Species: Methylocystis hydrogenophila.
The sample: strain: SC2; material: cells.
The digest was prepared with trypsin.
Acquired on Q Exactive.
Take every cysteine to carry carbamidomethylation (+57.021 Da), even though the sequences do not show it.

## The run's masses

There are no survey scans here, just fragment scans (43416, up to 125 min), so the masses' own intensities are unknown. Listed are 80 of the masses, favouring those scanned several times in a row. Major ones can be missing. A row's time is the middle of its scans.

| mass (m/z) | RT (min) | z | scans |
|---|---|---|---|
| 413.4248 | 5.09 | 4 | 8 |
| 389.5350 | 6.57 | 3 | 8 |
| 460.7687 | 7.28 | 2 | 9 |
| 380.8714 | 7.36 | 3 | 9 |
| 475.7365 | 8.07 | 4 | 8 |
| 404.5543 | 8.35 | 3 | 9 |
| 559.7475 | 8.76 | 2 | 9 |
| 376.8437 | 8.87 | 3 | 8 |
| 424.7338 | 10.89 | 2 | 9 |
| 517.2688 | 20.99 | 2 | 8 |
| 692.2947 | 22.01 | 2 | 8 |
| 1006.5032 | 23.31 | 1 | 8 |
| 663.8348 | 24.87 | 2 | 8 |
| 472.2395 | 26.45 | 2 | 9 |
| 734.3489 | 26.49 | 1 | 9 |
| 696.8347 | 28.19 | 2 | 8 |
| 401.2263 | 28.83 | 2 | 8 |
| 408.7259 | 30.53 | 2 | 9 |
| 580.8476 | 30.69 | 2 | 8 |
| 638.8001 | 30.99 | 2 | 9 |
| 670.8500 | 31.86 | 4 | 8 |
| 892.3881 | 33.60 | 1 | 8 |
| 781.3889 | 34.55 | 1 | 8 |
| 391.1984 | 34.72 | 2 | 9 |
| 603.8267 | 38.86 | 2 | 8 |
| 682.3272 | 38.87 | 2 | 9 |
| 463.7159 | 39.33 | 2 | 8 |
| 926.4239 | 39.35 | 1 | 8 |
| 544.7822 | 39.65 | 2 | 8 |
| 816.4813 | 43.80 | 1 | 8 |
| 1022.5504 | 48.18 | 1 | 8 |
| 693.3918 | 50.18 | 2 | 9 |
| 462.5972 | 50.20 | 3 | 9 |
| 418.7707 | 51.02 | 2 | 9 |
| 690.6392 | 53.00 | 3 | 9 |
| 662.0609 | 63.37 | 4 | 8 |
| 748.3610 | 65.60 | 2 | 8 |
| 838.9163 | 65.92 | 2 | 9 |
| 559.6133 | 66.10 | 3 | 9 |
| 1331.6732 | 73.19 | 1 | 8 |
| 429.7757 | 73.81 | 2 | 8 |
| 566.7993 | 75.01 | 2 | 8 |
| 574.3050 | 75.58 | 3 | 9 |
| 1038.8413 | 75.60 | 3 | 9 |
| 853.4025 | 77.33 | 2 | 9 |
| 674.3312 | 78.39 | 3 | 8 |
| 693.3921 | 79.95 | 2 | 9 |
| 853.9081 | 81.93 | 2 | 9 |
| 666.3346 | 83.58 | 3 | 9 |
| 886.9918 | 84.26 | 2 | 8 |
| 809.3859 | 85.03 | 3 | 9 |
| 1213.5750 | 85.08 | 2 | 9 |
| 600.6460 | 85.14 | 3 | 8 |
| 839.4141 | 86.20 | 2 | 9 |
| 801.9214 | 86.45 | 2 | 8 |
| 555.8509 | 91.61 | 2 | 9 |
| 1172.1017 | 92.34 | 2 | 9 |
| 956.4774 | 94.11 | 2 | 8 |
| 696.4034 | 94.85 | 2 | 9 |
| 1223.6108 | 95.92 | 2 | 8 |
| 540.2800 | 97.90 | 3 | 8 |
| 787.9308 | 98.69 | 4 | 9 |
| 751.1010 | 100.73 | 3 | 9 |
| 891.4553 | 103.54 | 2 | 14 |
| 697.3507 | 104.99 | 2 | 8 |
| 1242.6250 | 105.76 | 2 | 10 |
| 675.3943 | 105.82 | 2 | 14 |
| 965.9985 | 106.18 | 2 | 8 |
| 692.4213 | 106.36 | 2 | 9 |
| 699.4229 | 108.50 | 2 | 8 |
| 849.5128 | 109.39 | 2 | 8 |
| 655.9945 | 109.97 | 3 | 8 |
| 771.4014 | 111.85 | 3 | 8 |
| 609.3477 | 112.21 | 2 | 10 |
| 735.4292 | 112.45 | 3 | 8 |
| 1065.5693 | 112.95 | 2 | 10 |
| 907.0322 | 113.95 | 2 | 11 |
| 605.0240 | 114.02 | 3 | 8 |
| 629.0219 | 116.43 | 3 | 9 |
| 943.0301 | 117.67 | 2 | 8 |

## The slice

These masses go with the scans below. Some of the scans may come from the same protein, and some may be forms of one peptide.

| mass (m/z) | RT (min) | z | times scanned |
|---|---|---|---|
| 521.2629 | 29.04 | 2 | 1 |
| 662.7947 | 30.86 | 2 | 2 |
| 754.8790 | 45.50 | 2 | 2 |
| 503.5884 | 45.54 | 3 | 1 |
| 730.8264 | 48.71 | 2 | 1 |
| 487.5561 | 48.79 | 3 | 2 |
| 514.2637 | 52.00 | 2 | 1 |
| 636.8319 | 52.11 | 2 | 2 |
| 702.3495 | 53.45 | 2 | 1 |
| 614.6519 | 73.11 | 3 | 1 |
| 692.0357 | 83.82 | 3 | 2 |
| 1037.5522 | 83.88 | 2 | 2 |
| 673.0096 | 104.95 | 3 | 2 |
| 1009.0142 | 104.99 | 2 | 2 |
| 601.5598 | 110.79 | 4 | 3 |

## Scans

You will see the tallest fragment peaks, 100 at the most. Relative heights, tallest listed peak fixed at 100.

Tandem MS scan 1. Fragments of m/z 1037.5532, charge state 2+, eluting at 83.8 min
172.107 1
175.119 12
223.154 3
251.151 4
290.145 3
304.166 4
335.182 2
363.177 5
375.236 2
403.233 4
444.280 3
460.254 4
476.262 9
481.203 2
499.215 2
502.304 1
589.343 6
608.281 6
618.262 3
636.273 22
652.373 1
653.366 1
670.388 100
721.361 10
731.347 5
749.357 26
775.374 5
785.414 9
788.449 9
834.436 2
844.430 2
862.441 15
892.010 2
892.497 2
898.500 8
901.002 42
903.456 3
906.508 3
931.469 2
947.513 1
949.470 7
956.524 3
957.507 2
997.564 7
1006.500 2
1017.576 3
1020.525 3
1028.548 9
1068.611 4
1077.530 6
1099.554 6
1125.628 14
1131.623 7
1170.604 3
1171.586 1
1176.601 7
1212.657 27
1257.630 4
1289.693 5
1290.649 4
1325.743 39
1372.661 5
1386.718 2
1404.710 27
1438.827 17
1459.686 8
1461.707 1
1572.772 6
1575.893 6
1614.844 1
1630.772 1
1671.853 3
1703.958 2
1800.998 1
Ion assignments: 175.119 (y1) | 290.145 (y2) | 403.233 (y3) | 460.254 (y4) | 670.388 (y6) | 785.414 (y7) | 898.500 (y8) | 997.564 (y9) | 1068.611 (y10) | 1125.628 (y11) | 1212.657 (y12) | 1325.743 (y13) | 1438.827 (y14) | 1575.893 (y15) | 788.449 (y15++) | 1703.958 (y17) | 1800.998 (y18) | 901.002 (y18++) | 499.215 (b6) | 636.273 (b7) | 749.357 (b8) | 862.441 (b9) | 949.470 (b10) | 1006.500 (b11) | 1077.530 (b12) | 1176.601 (b13) | 1289.693 (b14) | 1404.710 (b15) | 1614.844 (b17) | 1671.853 (b18) | 652.373 (y6-H2O) | 653.366 (y6-NH3) | 892.497 (y18-NH3++) | 956.524 (y19-H2O++) | 481.203 (b6-H2O) | 618.262 (b7-H2O) | 731.347 (b8-H2O) | 844.430 (b9-H2O) | 931.469 (b10-H2O) | 608.281 (a7) | 721.361 (a8) | 1028.548 (prec-H2O++) | 223.154 (int HI-CO) | 251.151 (int HI) | 363.177 (int PGAH) | 476.262 (int PGAHI) | 589.343 (int PGAHIL)
Plausible peptides:
1. GSEPGAHILSGAVIDPIGLDR (firm)

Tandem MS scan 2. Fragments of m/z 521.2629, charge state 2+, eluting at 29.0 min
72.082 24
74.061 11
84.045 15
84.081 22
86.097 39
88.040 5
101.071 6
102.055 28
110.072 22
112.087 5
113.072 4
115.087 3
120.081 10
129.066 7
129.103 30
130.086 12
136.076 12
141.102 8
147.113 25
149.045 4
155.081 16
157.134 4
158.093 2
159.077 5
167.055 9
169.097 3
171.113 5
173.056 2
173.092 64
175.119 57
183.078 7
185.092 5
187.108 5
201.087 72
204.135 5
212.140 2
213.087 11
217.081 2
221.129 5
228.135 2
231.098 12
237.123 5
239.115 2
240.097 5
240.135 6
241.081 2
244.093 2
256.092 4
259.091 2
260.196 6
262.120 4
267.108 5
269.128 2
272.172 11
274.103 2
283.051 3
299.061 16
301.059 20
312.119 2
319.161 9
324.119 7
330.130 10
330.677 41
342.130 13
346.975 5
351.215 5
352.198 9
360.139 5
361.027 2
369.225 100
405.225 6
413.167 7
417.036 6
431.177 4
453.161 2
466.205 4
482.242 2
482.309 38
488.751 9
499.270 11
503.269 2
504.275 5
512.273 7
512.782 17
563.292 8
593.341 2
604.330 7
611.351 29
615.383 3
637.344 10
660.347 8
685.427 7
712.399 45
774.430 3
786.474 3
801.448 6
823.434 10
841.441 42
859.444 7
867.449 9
Ion assignments: none
Plausible peptides: none found

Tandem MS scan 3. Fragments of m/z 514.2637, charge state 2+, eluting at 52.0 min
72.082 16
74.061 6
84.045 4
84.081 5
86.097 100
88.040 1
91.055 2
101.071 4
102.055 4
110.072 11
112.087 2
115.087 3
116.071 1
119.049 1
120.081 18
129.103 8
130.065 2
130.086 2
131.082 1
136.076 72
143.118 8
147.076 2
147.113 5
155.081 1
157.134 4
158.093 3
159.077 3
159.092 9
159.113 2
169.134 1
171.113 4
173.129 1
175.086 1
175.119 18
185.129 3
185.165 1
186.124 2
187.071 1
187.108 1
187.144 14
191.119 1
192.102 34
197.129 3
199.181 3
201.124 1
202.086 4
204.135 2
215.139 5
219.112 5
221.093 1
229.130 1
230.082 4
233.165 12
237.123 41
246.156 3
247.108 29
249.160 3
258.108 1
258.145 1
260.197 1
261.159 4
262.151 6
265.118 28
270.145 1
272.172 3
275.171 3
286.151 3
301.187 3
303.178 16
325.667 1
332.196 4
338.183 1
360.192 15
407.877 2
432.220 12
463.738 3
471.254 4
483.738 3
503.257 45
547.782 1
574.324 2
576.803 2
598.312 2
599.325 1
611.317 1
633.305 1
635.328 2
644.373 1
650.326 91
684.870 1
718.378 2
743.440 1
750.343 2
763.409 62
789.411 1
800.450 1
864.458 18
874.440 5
Ion assignments: 175.119 (y1) | 246.156 (y2) | 303.178 (y3) | 432.220 (y4) | 503.257 (y5) | 650.326 (y6) | 325.667 (y6++) | 763.409 (y7) | 864.458 (y8) | 265.118 (b2) | 158.093 (y1-NH3) | 229.130 (y2-NH3) | 286.151 (y3-NH3) | 633.305 (y6-NH3) | 247.108 (b2-H2O) | 360.192 (b3-H2O) | 237.123 (a2) | 159.077 (int EG-CO) | 187.071 (int EG) | 187.144 (int TI-CO) | 191.119 (int FA-CO) | 197.129 (int TI-H2O) | 215.139 (int TI) | 219.112 (int FA) | 233.165 (int IF-CO) | 258.108 (int AEG) | 261.159 (int IF) | 332.196 (int IFA) | 74.061 (imm T) | 84.045 (imm E-H2O) | 86.097 (imm L/I) | 102.055 (imm E) | 112.087 (imm R-NH3) | 120.081 (imm F) | 136.076 (imm Y)
Plausible peptides:
1. YTIFAEGAR (tentative)
2. YTLFAEGAR (speculative)
Mass alone cannot separate the I and L versions.

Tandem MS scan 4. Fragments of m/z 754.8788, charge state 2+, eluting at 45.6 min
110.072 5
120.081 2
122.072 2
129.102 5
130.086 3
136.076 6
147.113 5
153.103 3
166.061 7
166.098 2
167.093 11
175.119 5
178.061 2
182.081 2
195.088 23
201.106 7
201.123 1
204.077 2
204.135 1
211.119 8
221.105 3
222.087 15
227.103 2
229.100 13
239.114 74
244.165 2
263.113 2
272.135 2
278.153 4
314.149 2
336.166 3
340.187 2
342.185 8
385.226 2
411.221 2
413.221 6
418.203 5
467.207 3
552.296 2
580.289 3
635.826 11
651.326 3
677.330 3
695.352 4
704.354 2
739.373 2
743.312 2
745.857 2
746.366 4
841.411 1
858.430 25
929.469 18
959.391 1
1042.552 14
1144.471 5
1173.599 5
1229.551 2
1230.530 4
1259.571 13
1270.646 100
Ion assignments: 175.119 (y1) | 418.203 (y4) | 858.430 (y8) | 929.469 (y9) | 1042.552 (y10) | 1173.599 (y11) | 1270.646 (y12) | 635.826 (y12++) | 704.354 (y13++) | 239.114 (b2) | 336.166 (b3) | 467.207 (b4) | 580.289 (b5) | 651.326 (b6) | 841.411 (y8-NH3) | 695.352 (y13-H2O++) | 221.105 (b2-H2O) | 211.119 (a2) | 552.296 (a5) | 746.366 (prec-NH3++) | 201.106 (int PM-CO) | 229.100 (int PM) | 342.185 (int PMI) | 413.221 (int PMIA) | 110.072 (imm H)
Plausible peptides:
1. THPMIAPTLEGGER (firm)

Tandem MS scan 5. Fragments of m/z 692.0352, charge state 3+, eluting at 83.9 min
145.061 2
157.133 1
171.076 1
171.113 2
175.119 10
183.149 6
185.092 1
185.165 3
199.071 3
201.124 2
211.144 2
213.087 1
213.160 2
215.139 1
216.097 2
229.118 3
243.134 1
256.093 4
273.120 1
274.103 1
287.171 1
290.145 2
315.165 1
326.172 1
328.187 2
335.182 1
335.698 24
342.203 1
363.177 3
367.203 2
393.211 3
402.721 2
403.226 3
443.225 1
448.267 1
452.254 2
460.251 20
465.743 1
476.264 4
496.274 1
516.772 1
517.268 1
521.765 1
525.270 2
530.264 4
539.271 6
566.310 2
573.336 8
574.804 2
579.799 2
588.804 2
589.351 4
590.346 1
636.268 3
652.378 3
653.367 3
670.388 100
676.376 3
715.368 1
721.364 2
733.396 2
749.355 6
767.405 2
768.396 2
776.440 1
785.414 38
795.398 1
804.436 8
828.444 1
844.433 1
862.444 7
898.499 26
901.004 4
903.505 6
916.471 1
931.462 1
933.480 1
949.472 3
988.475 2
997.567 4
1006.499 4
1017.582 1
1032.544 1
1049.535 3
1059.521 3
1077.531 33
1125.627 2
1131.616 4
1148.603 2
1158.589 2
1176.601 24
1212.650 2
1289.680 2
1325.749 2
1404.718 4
Same neutral mass as scan 1, at another charge and at about the same time. Recurring here: scan 1's y6, y7, y8, y9, y11, y12, y13 and y18++.
Ion assignments: 175.119 (y1) | 290.145 (y2) | 403.226 (y3) | 460.251 (y4) | 573.336 (y5) | 287.171 (y5++) | 670.388 (y6) | 335.698 (y6++) | 785.414 (y7) | 393.211 (y7++) | 898.499 (y8) | 997.567 (y9) | 1125.627 (y11) | 1212.650 (y12) | 1325.749 (y13) | 901.004 (y18++) | 145.061 (b2) | 274.103 (b3) | 636.268 (b7) | 749.355 (b8) | 862.444 (b9) | 949.472 (b10) | 1006.499 (b11) | 1077.531 (b12) | 539.271 (b12++) | 1176.601 (b13) | 588.804 (b13++) | 1289.680 (b14) | 1404.718 (b15) | 273.120 (y2-NH3) | 443.225 (y4-NH3) | 652.378 (y6-H2O) | 653.367 (y6-NH3) | 767.405 (y7-H2O) | 256.093 (b3-H2O) | 844.433 (b9-H2O) | 931.462 (b10-H2O) | 988.475 (b11-H2O) | 1059.521 (b12-H2O) | 530.264 (b12-H2O++) | 1158.589 (b13-H2O) | 579.799 (b13-H2O++) | 721.364 (a8) | 1049.535 (a12) | 1148.603 (a13) | 171.113 (int AV) | 183.149 (int PI-CO) | 185.092 (int DP-CO) | 185.165 (int VI-CO) | 201.124 (int LS) | 211.144 (int PI) | 213.087 (int DP) | 213.160 (int VI) | 216.097 (int SGA) | 229.118 (int ID) | 315.165 (int SGAV) | 326.172 (int IDP) | 328.187 (int VID) | 363.177 (int PGAH) | 476.264 (int PGAHI) | 496.274 (int PIGLD)
Plausible peptides:
1. GSEPGAHILSGAVIDPIGLDR (firm)

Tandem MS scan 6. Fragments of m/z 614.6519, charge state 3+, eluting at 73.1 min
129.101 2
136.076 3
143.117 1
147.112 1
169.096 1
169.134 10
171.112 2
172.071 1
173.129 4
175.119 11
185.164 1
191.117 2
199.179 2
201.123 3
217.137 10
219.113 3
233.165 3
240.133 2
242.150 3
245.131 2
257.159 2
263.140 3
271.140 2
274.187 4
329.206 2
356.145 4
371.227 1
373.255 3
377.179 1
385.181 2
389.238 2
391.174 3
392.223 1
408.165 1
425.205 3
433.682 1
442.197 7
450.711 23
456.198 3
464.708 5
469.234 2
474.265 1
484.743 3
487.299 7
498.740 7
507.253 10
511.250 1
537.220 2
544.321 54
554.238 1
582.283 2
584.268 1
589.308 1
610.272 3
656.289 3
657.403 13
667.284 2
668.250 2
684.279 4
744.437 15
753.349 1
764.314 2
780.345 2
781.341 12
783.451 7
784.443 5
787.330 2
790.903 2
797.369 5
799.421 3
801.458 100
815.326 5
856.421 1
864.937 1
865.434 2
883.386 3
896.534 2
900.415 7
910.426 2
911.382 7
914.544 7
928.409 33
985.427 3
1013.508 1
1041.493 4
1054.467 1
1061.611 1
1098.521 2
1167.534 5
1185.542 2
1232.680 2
Ion assignments: 175.119 (y1) | 274.187 (y2) | 373.255 (y3) | 487.299 (y4) | 544.321 (y5) | 657.403 (y6) | 329.206 (y6++) | 744.437 (y7) | 801.458 (y8) | 914.544 (y9) | 1061.611 (y10) | 1232.680 (y12) | 799.421 (y15++) | 864.937 (y16++) | 245.131 (b2) | 610.272 (b5) | 781.341 (b7) | 391.174 (b7++) | 928.409 (b8) | 464.708 (b8++) | 1041.493 (b9) | 1098.521 (b10) | 1185.542 (b11) | 257.159 (y2-NH3) | 783.451 (y8-H2O) | 392.223 (y8-H2O++) | 896.534 (y9-H2O) | 790.903 (y15-NH3++) | 856.421 (y16-NH3++) | 764.314 (b7-NH3) | 911.382 (b8-NH3) | 1167.534 (b11-H2O) | 584.268 (b11-H2O++) | 217.137 (a2) | 582.283 (a5) | 753.349 (a7) | 900.415 (a8) | 143.117 (int IG-CO) | 171.112 (int IG) | 172.071 (int GN) | 173.129 (int SL-CO) | 201.123 (int SL) | 271.140 (int GNV) | 371.227 (int IGSL) | 456.198 (int HGNF) | 865.434 (y16++ M+1)
Plausible peptides:
1. LMNNHGNFIGSLGNVVR (firm)

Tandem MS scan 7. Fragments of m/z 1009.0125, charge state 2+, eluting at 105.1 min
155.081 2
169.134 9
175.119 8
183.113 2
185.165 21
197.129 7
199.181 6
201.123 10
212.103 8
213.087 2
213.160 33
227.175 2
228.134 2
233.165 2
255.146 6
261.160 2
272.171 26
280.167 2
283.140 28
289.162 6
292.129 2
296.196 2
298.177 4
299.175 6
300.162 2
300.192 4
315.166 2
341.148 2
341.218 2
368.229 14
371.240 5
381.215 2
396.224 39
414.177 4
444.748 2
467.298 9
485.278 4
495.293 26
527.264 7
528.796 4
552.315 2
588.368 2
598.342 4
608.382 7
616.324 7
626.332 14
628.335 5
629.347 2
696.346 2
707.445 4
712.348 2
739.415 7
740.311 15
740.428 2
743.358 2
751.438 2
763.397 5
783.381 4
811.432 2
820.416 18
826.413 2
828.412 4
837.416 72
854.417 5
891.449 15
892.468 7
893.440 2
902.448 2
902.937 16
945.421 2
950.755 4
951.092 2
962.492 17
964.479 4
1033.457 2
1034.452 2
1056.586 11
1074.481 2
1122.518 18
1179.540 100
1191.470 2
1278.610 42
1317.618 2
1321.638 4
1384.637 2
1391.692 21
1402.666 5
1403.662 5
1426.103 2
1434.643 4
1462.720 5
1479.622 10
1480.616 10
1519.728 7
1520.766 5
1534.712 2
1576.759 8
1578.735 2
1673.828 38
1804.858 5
Ion assignments: 175.119 (y1) | 272.171 (y2) | 371.240 (y3) | 485.278 (y4) | 616.324 (y5) | 763.397 (y6) | 820.416 (y7) | 891.449 (y8) | 962.492 (y9) | 1122.518 (y10) | 1179.540 (y11) | 1278.610 (y12) | 1391.692 (y13) | 696.346 (y13++) | 1462.720 (y14) | 1576.759 (y16) | 1673.828 (y17) | 837.416 (y17++) | 1804.858 (y18) | 902.937 (y18++) | 213.160 (b2) | 626.332 (b7) | 739.415 (b8) | 255.146 (y2-NH3) | 185.165 (a2) | 598.342 (a7) | 155.081 (int PG) | 169.134 (int VP-CO) | 197.129 (int VP) | 212.103 (int PGG) | 283.140 (int PGGA) | 341.218 (int GALV) | 396.224 (int PGGAL) | 495.293 (int PGGALV)
Plausible peptides:
1. LVMPGGALVGCAAGFMNVPR (firm)

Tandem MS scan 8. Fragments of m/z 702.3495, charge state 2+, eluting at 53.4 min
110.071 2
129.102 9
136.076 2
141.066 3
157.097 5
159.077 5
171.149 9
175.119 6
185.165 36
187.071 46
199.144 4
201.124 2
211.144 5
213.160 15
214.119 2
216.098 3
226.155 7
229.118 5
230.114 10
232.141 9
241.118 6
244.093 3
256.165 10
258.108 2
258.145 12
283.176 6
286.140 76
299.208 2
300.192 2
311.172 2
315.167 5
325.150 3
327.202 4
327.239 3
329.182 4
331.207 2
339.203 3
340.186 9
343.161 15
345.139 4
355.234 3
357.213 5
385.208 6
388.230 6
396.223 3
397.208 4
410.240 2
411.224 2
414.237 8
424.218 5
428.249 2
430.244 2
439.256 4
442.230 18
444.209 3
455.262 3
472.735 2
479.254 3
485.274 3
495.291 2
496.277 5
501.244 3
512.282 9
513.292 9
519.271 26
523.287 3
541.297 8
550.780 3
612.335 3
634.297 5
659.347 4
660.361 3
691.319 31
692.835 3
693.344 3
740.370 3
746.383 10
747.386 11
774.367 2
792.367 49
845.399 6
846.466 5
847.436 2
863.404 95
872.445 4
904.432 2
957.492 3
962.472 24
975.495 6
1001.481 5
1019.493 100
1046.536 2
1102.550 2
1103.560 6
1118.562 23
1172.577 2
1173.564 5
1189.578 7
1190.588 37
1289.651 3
Ion assignments: 175.119 (y1) | 232.141 (y2) | 331.207 (y3) | 388.230 (y4) | 519.271 (y5) | 634.297 (y6) | 691.319 (y7) | 792.367 (y8) | 863.404 (y9) | 962.472 (y10) | 1019.493 (y11) | 1118.562 (y12) | 187.071 (b2) | 286.140 (b3) | 385.208 (b4) | 442.230 (b5) | 541.297 (b6) | 612.335 (b7) | 845.399 (y9-H2O) | 472.735 (y10-H2O++) | 1001.481 (y11-H2O) | 501.244 (y11-H2O++) | 550.780 (y12-H2O++) | 424.218 (b5-H2O) | 523.287 (b6-H2O) | 159.077 (a2) | 258.145 (a3) | 357.213 (a4) | 414.237 (a5) | 693.344 (prec-H2O++) | 129.102 (int VG-CO) | 157.097 (int VG) | 171.149 (int VV-CO) | 199.144 (int VV) | 201.124 (int EV-CO) | 214.119 (int GVG) | 229.118 (int EV) | 230.114 (int ATG) | 256.165 (int VVG) | 327.202 (int VGVA) | 329.182 (int GVAT) | 345.139 (int ATGD) | 355.234 (int VVGV)
Plausible peptides:
1. GEVVGVATGDMGVGR (firm)

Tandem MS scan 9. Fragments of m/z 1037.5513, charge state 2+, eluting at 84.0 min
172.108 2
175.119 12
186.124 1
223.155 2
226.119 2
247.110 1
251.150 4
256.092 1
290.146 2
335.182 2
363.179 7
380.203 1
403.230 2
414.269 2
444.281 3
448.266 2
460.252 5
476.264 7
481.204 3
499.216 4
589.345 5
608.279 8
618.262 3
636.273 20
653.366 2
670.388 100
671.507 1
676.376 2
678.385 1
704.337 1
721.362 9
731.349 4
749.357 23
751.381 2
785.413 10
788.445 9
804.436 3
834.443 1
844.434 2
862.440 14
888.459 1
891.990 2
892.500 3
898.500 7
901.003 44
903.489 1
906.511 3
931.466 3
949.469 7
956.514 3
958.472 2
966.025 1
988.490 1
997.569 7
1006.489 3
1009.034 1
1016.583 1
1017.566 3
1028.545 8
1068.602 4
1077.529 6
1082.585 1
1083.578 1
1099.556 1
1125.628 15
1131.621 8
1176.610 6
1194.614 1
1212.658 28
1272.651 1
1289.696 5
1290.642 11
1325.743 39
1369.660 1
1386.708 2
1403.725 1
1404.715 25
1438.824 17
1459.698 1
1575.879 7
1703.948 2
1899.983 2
Same precursor as scan 1 and at about the same time. Shared peaks include that scan's y11, y12, y13, y14, y15, y15++, y17 and y18++.
Ion assignments: 175.119 (y1) | 290.146 (y2) | 403.230 (y3) | 460.252 (y4) | 670.388 (y6) | 785.413 (y7) | 898.500 (y8) | 997.569 (y9) | 1068.602 (y10) | 1125.628 (y11) | 1212.658 (y12) | 1325.743 (y13) | 1438.824 (y14) | 1575.879 (y15) | 788.445 (y15++) | 1703.948 (y17) | 901.003 (y18++) | 1009.034 (y20++) | 499.216 (b6) | 636.273 (b7) | 749.357 (b8) | 862.440 (b9) | 949.469 (b10) | 1006.489 (b11) | 1077.529 (b12) | 1176.610 (b13) | 1289.696 (b14) | 1404.715 (b15) | 751.381 (b16++) | 1899.983 (b20) | 653.366 (y6-NH3) | 891.990 (y18-H2O++) | 956.514 (y19-H2O++) | 256.092 (b3-H2O) | 481.204 (b6-H2O) | 618.262 (b7-H2O) | 731.349 (b8-H2O) | 844.434 (b9-H2O) | 931.466 (b10-H2O) | 988.490 (b11-H2O) | 1386.708 (b15-H2O) | 608.279 (a7) | 721.362 (a8) | 834.443 (a9) | 1028.545 (prec-H2O++) | 223.155 (int HI-CO) | 226.119 (int PGA) | 251.150 (int HI) | 363.179 (int PGAH) | 476.264 (int PGAHI) | 589.345 (int PGAHIL)
Plausible peptides:
1. GSEPGAHILSGAVIDPIGLDR (firm)

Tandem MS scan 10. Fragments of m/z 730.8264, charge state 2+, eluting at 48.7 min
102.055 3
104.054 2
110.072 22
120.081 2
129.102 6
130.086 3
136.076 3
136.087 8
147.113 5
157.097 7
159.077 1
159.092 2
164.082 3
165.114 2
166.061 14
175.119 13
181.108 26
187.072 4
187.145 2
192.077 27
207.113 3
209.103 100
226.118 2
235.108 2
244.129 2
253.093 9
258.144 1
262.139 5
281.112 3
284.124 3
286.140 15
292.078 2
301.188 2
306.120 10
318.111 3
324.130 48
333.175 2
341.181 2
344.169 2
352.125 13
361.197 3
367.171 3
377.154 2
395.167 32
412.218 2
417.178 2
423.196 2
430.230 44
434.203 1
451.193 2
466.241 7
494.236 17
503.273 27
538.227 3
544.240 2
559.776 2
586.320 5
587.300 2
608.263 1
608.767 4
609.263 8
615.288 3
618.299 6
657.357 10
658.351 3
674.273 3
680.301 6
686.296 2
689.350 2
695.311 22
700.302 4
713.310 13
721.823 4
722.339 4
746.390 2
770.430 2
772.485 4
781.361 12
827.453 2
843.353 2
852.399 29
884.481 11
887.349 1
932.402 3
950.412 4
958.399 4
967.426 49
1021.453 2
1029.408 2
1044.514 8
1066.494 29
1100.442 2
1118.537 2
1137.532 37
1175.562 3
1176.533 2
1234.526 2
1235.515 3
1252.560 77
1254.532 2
Ion assignments: 175.119 (y1) | 361.197 (y2) | 503.273 (y4) | 618.299 (y5) | 781.361 (y6) | 852.399 (y7) | 967.426 (y8) | 1066.494 (y9) | 1137.532 (y10) | 1252.560 (y11) | 695.311 (y12++) | 209.103 (b2) | 324.130 (b3) | 395.167 (b4) | 494.236 (b5) | 609.263 (b6) | 680.301 (b7) | 344.169 (y2-NH3) | 306.120 (b3-H2O) | 377.154 (b4-H2O) | 181.108 (a2) | 367.171 (a4) | 466.241 (a5) | 721.823 (prec-H2O++) | 159.077 (int DA-CO) | 187.072 (int DA) | 207.113 (int AY-CO) | 235.108 (int AY) | 253.093 (int HD) | 286.140 (int DAV) | 423.196 (int HDAV) | 110.072 (imm H) | 136.076 (imm Y) | 159.092 (imm W)
Plausible peptides:
1. AHDAVDAYDAAWR (good)

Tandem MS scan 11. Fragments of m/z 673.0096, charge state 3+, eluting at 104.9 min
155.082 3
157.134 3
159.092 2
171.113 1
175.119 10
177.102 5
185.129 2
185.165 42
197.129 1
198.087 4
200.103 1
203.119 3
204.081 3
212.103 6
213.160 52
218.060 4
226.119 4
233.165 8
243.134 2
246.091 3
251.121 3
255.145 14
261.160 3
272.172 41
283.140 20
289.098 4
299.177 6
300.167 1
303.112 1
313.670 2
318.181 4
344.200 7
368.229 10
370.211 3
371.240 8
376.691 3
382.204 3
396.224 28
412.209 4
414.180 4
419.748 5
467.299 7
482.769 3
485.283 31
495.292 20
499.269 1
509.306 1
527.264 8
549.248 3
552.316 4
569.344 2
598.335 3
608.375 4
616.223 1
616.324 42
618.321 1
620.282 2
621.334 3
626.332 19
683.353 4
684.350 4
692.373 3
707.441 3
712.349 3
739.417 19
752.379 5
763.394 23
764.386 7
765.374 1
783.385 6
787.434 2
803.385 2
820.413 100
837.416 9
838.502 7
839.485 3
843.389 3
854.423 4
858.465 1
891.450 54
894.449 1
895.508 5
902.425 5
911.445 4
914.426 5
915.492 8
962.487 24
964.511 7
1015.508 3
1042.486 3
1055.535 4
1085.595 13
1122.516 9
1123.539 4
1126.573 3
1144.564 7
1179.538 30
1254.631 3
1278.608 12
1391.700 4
The same neutral mass as scan 7, in a different charge state and at about the same time. Shared peaks include that scan's y7, y8, y9, y10, y11, y12, y13 and y17++.
Ion assignments: 175.119 (y1) | 272.172 (y2) | 371.240 (y3) | 485.283 (y4) | 616.324 (y5) | 763.394 (y6) | 382.204 (y6++) | 820.413 (y7) | 891.450 (y8) | 962.487 (y9) | 1122.516 (y10) | 1179.538 (y11) | 1278.608 (y12) | 1391.700 (y13) | 837.416 (y17++) | 213.160 (b2) | 344.200 (b3) | 626.332 (b7) | 739.417 (b8) | 895.508 (b10) | 1055.535 (b11) | 1126.573 (b12) | 1254.631 (b14) | 255.145 (y2-NH3) | 803.385 (y7-NH3) | 185.165 (a2) | 598.335 (a7) | 155.082 (int PG) | 157.134 (int AL-CO) | 185.129 (int AL) | 197.129 (int VP) | 200.103 (int AAG) | 212.103 (int PGG) | 218.060 (int GC) | 246.091 (int MN) | 283.140 (int PGGA) | 289.098 (int GCA) | 303.112 (int CAA) | 396.224 (int PGGAL) | 495.292 (int PGGALV)
Plausible peptides:
1. LVMPGGALVGCAAGFMNVPR (firm)

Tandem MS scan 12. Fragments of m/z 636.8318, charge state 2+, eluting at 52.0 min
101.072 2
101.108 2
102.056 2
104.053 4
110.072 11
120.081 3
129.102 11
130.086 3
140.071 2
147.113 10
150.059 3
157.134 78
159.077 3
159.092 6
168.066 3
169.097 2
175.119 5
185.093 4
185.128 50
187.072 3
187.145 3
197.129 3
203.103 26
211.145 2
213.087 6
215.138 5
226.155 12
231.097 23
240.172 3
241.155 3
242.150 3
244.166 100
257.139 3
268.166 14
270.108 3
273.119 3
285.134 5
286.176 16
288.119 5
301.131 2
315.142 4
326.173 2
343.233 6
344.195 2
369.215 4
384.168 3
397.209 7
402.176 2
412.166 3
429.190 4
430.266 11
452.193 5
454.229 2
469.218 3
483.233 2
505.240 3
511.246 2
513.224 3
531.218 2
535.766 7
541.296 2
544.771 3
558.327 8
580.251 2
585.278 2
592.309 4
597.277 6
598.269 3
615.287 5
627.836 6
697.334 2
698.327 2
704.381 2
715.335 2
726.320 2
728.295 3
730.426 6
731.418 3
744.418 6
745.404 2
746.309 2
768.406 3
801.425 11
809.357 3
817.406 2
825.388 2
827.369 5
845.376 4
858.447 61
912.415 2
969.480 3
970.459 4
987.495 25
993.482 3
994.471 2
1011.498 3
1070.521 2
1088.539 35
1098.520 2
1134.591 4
Ion assignments: 147.113 (y1) | 244.166 (y2) | 343.233 (y3) | 430.266 (y4) | 558.327 (y5) | 801.425 (y7) | 858.447 (y8) | 987.495 (y9) | 1088.539 (y10) | 544.771 (y10++) | 185.128 (b2) | 286.176 (b3) | 715.335 (b7) | 129.102 (y1-H2O) | 130.086 (y1-NH3) | 226.155 (y2-H2O) | 541.296 (y5-NH3) | 969.480 (y9-H2O) | 970.459 (y9-NH3) | 1070.521 (y10-H2O) | 535.766 (y10-H2O++) | 592.309 (y11-H2O++) | 268.166 (b3-H2O) | 397.209 (b4-H2O) | 454.229 (b5-H2O) | 511.246 (b6-H2O) | 697.334 (b7-H2O) | 825.388 (b8-H2O) | 912.415 (b9-H2O) | 1011.498 (b10-H2O) | 157.134 (a2) | 159.077 (int EG-CO) | 187.072 (int EG) | 187.145 (int LT-CO) | 197.129 (int VP) | 203.103 (int TE-CO) | 213.087 (int TE-H2O) | 215.138 (int LT) | 231.097 (int TE) | 270.108 (int TEG-H2O) | 288.119 (int TEG) | 301.131 (int GGW) | 315.142 (int WQ) | 384.168 (int WQS-H2O) | 402.176 (int WQS) | 429.190 (int GGWQ) | 101.072 (imm Q) | 101.108 (imm K) | 102.056 (imm E) | 159.092 (imm W)
Plausible peptides:
1. ALTEGGWQSVPK (firm)

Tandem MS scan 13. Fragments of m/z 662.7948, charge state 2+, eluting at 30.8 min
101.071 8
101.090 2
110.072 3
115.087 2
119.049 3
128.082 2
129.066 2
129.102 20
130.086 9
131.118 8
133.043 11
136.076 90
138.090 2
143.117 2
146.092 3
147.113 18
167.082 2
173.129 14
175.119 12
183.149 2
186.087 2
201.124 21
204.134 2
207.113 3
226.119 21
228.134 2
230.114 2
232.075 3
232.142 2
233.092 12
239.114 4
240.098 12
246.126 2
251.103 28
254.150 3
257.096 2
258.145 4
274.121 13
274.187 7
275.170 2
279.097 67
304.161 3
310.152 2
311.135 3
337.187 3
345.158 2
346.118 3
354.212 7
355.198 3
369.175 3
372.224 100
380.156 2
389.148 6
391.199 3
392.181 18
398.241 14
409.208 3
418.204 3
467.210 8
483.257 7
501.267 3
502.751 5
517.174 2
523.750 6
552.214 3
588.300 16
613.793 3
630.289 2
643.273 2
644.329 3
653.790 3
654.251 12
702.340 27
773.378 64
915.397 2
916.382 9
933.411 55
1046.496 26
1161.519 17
Ion assignments: 147.113 (y1) | 275.170 (y2) | 372.224 (y3) | 501.267 (y4) | 588.300 (y5) | 702.340 (y6) | 773.378 (y7) | 933.411 (y8) | 467.210 (y8++) | 1046.496 (y9) | 523.750 (y9++) | 1161.519 (y10) | 279.097 (b2) | 392.181 (b3) | 552.214 (b4) | 129.102 (y1-H2O) | 130.086 (y1-NH3) | 258.145 (y2-NH3) | 354.212 (y3-H2O) | 355.198 (y3-NH3) | 483.257 (y4-H2O) | 915.397 (y8-H2O) | 916.382 (y8-NH3) | 251.103 (a2) | 653.790 (prec-H2O++) | 186.087 (int AN) | 226.119 (int PQ) | 232.075 (int CA) | 246.126 (int LC-CO) | 274.121 (int LC) | 345.158 (int LCA) | 346.118 (int CAN) | 389.148 (int DLC) | 101.071 (imm Q) | 133.043 (imm C(cam)) | 136.076 (imm Y)
Plausible peptides:
1. YDLCANSEPQK (firm)

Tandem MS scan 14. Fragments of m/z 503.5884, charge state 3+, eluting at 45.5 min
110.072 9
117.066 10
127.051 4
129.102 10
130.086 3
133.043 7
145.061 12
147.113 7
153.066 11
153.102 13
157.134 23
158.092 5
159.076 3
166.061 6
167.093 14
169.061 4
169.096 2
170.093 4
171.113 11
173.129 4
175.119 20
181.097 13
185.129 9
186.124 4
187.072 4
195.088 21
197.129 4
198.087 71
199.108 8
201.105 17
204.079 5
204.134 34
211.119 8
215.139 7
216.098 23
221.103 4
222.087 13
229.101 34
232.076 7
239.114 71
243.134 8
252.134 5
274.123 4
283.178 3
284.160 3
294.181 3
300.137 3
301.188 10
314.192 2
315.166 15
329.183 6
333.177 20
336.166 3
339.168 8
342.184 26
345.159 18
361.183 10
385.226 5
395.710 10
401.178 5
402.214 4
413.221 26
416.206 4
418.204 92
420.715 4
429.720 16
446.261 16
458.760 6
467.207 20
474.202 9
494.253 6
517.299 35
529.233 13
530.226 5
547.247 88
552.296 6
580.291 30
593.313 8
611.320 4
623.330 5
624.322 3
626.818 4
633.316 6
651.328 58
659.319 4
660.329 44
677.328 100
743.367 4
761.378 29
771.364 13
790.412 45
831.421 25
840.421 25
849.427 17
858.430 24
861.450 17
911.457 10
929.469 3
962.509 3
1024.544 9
Same neutral mass as scan 4, in a different charge state and at about the same time. Recurring here: that scan's b3, b4, b5, b6, y1, y4, y8 and y9.
Ion assignments: 175.119 (y1) | 361.183 (y3) | 181.097 (y3++) | 418.204 (y4) | 547.247 (y5) | 274.123 (y5++) | 660.329 (y6) | 761.378 (y7) | 858.430 (y8) | 429.720 (y8++) | 929.469 (y9) | 239.114 (b2) | 336.166 (b3) | 467.207 (b4) | 580.291 (b5) | 651.328 (b6) | 849.427 (b8) | 962.509 (b9) | 158.092 (y1-NH3) | 401.178 (y4-NH3) | 529.233 (y5-H2O) | 530.226 (y5-NH3) | 743.367 (y7-H2O) | 840.421 (y8-H2O) | 420.715 (y8-H2O++) | 911.457 (y9-H2O) | 1024.544 (y10-H2O) | 626.818 (y12-H2O++) | 221.103 (b2-H2O) | 633.316 (b6-H2O) | 831.421 (b8-H2O) | 211.119 (a2) | 552.296 (a5) | 623.330 (a6) | 157.134 (int IA-CO) | 159.076 (int EG-CO) | 169.061 (int EG-H2O) | 169.096 (int AP) | 171.113 (int PT-CO) | 185.129 (int IA) | 187.072 (int EG) | 197.129 (int TL-H2O) | 199.108 (int PT) | 201.105 (int PM-CO) | 215.139 (int TL) | 229.101 (int PM) | 243.134 (int LE) | 342.184 (int PMI) | 413.221 (int PMIA) | 611.320 (int PMIAPT) | 110.072 (imm H)
Plausible peptides:
1. THPMIAPTLEGGER (firm)
Probable co-eluting peptide: GSALCALEGK [z=2] - 145.061 (b2) | 147.113 (y1) | 204.134 (y2) | 216.098 (b3) | 329.183 (b4) | 333.177 (y3) | 446.261 (y4) | 517.299 (y5) | 677.328 (y6) | 790.412 (y7) | 861.450 (y8)

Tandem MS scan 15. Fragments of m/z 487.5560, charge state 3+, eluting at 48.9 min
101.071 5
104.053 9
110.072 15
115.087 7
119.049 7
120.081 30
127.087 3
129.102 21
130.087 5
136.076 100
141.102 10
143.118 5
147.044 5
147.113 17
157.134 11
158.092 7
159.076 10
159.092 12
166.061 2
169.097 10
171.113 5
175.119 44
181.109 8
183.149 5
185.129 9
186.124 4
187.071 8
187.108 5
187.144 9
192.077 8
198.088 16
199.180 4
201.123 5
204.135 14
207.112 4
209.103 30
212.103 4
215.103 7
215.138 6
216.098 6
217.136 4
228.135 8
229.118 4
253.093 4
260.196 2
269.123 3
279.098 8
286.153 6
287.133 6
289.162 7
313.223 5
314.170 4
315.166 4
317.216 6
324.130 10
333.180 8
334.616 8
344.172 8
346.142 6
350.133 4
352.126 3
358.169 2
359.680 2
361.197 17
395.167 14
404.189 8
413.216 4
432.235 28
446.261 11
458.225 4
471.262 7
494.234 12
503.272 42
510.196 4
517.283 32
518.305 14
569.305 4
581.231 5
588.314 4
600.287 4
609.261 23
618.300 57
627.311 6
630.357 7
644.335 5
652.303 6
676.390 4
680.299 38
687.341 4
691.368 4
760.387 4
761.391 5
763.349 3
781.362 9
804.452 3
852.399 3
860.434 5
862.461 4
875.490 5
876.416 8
Same neutral mass as scan 10, at another charge and at about the same time. The peaks in common include that scan's b6, b7, y1, y2, y4, y5, y6 and y7.
Ion assignments: 175.119 (y1) | 361.197 (y2) | 432.235 (y3) | 503.272 (y4) | 618.300 (y5) | 781.362 (y6) | 852.399 (y7) | 209.103 (b2) | 324.130 (b3) | 395.167 (b4) | 198.088 (b4++) | 494.234 (b5) | 609.261 (b6) | 680.299 (b7) | 158.092 (y1-NH3) | 344.172 (y2-NH3) | 600.287 (y5-H2O) | 763.349 (y6-H2O) | 181.109 (a2) | 652.303 (a7) | 143.118 (int AV-CO) | 159.076 (int DA-CO) | 171.113 (int AV) | 187.071 (int DA) | 187.108 (int VD-CO) | 215.103 (int VD) | 253.093 (int HD) | 279.098 (int YD) | 350.133 (int DAY) | 110.072 (imm H) | 136.076 (imm Y) | 159.092 (imm W)
Plausible peptides:
1. AHDAVDAYDAAWR (firm)

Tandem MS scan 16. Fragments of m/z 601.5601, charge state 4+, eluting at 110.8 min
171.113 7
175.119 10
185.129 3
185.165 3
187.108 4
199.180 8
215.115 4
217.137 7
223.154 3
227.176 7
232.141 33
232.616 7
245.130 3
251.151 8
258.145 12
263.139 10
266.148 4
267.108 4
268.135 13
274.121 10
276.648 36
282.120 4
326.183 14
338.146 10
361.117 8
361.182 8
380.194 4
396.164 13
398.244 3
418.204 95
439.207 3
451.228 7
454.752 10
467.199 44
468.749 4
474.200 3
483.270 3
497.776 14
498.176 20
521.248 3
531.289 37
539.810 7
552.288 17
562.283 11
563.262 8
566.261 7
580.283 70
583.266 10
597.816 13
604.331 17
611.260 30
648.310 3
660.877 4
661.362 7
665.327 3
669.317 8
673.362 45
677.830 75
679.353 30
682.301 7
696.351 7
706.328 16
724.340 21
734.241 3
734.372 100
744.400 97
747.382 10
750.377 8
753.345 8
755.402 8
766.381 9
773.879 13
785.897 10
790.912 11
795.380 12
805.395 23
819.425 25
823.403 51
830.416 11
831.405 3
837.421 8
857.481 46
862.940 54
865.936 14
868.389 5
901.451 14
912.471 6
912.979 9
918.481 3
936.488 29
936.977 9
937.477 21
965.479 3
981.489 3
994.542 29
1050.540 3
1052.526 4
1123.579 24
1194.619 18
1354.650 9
Ion assignments: none
Plausible peptides: unassigned

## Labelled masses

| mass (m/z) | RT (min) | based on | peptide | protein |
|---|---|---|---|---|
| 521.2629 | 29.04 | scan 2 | not assigned | - |
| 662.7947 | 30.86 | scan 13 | YDLCANSEPQK | Electron transfer flavoprotein-ubiquinone oxidoreductase (A0A3G8M707) |
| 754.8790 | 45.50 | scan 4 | THPMIAPTLEGGER | Electron transfer flavoprotein-ubiquinone oxidoreductase (A0A3G8M707) |
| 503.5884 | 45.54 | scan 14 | THPMIAPTLEGGER | Electron transfer flavoprotein-ubiquinone oxidoreductase (A0A3G8M707) |
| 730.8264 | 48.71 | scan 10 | AHDAVDAYDAAWR | a variant or close relative of Electron transfer flavoprotein-ubiquinone oxidoreductase (A0A3G8M707) |
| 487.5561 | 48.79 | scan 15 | AHDAVDAYDAAWR | a variant or close relative of Electron transfer flavoprotein-ubiquinone oxidoreductase (A0A3G8M707) |
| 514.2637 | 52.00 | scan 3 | YTIFAEGAR (I or L uncertain) | Electron transfer flavoprotein-ubiquinone oxidoreductase (A0A3G8M707) |
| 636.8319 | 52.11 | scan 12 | ALTEGGWQSVPK | Electron transfer flavoprotein-ubiquinone oxidoreductase (A0A3G8M707) |
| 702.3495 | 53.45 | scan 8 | GEVVGVATGDMGVGR | Electron transfer flavoprotein-ubiquinone oxidoreductase (A0A3G8M707) |
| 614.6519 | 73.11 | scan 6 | LMNNHGNFIGSLGNVVR | Electron transfer flavoprotein-ubiquinone oxidoreductase (A0A3G8M707) |
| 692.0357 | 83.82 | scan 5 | GSEPGAHILSGAVIDPIGLDR | Electron transfer flavoprotein-ubiquinone oxidoreductase (A0A3G8M707) |
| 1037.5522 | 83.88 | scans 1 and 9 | GSEPGAHILSGAVIDPIGLDR | Electron transfer flavoprotein-ubiquinone oxidoreductase (A0A3G8M707) |
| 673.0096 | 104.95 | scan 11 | LVMPGGALVGCAAGFMNVPR | Electron transfer flavoprotein-ubiquinone oxidoreductase (A0A3G8M707) |
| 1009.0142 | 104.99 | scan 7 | LVMPGGALVGCAAGFMNVPR | Electron transfer flavoprotein-ubiquinone oxidoreductase (A0A3G8M707) |
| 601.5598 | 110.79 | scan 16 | not assigned | - |

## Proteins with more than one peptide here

- Scans 1, 3, 4, 5, 6, 7, 8, 9, 10, 11, 12, 13, 14 and 15: 9 peptides of Electron transfer flavoprotein-ubiquinone oxidoreductase (EHO51_09250, A0A3G8M707, Methylocystis rosea) or of its close relatives.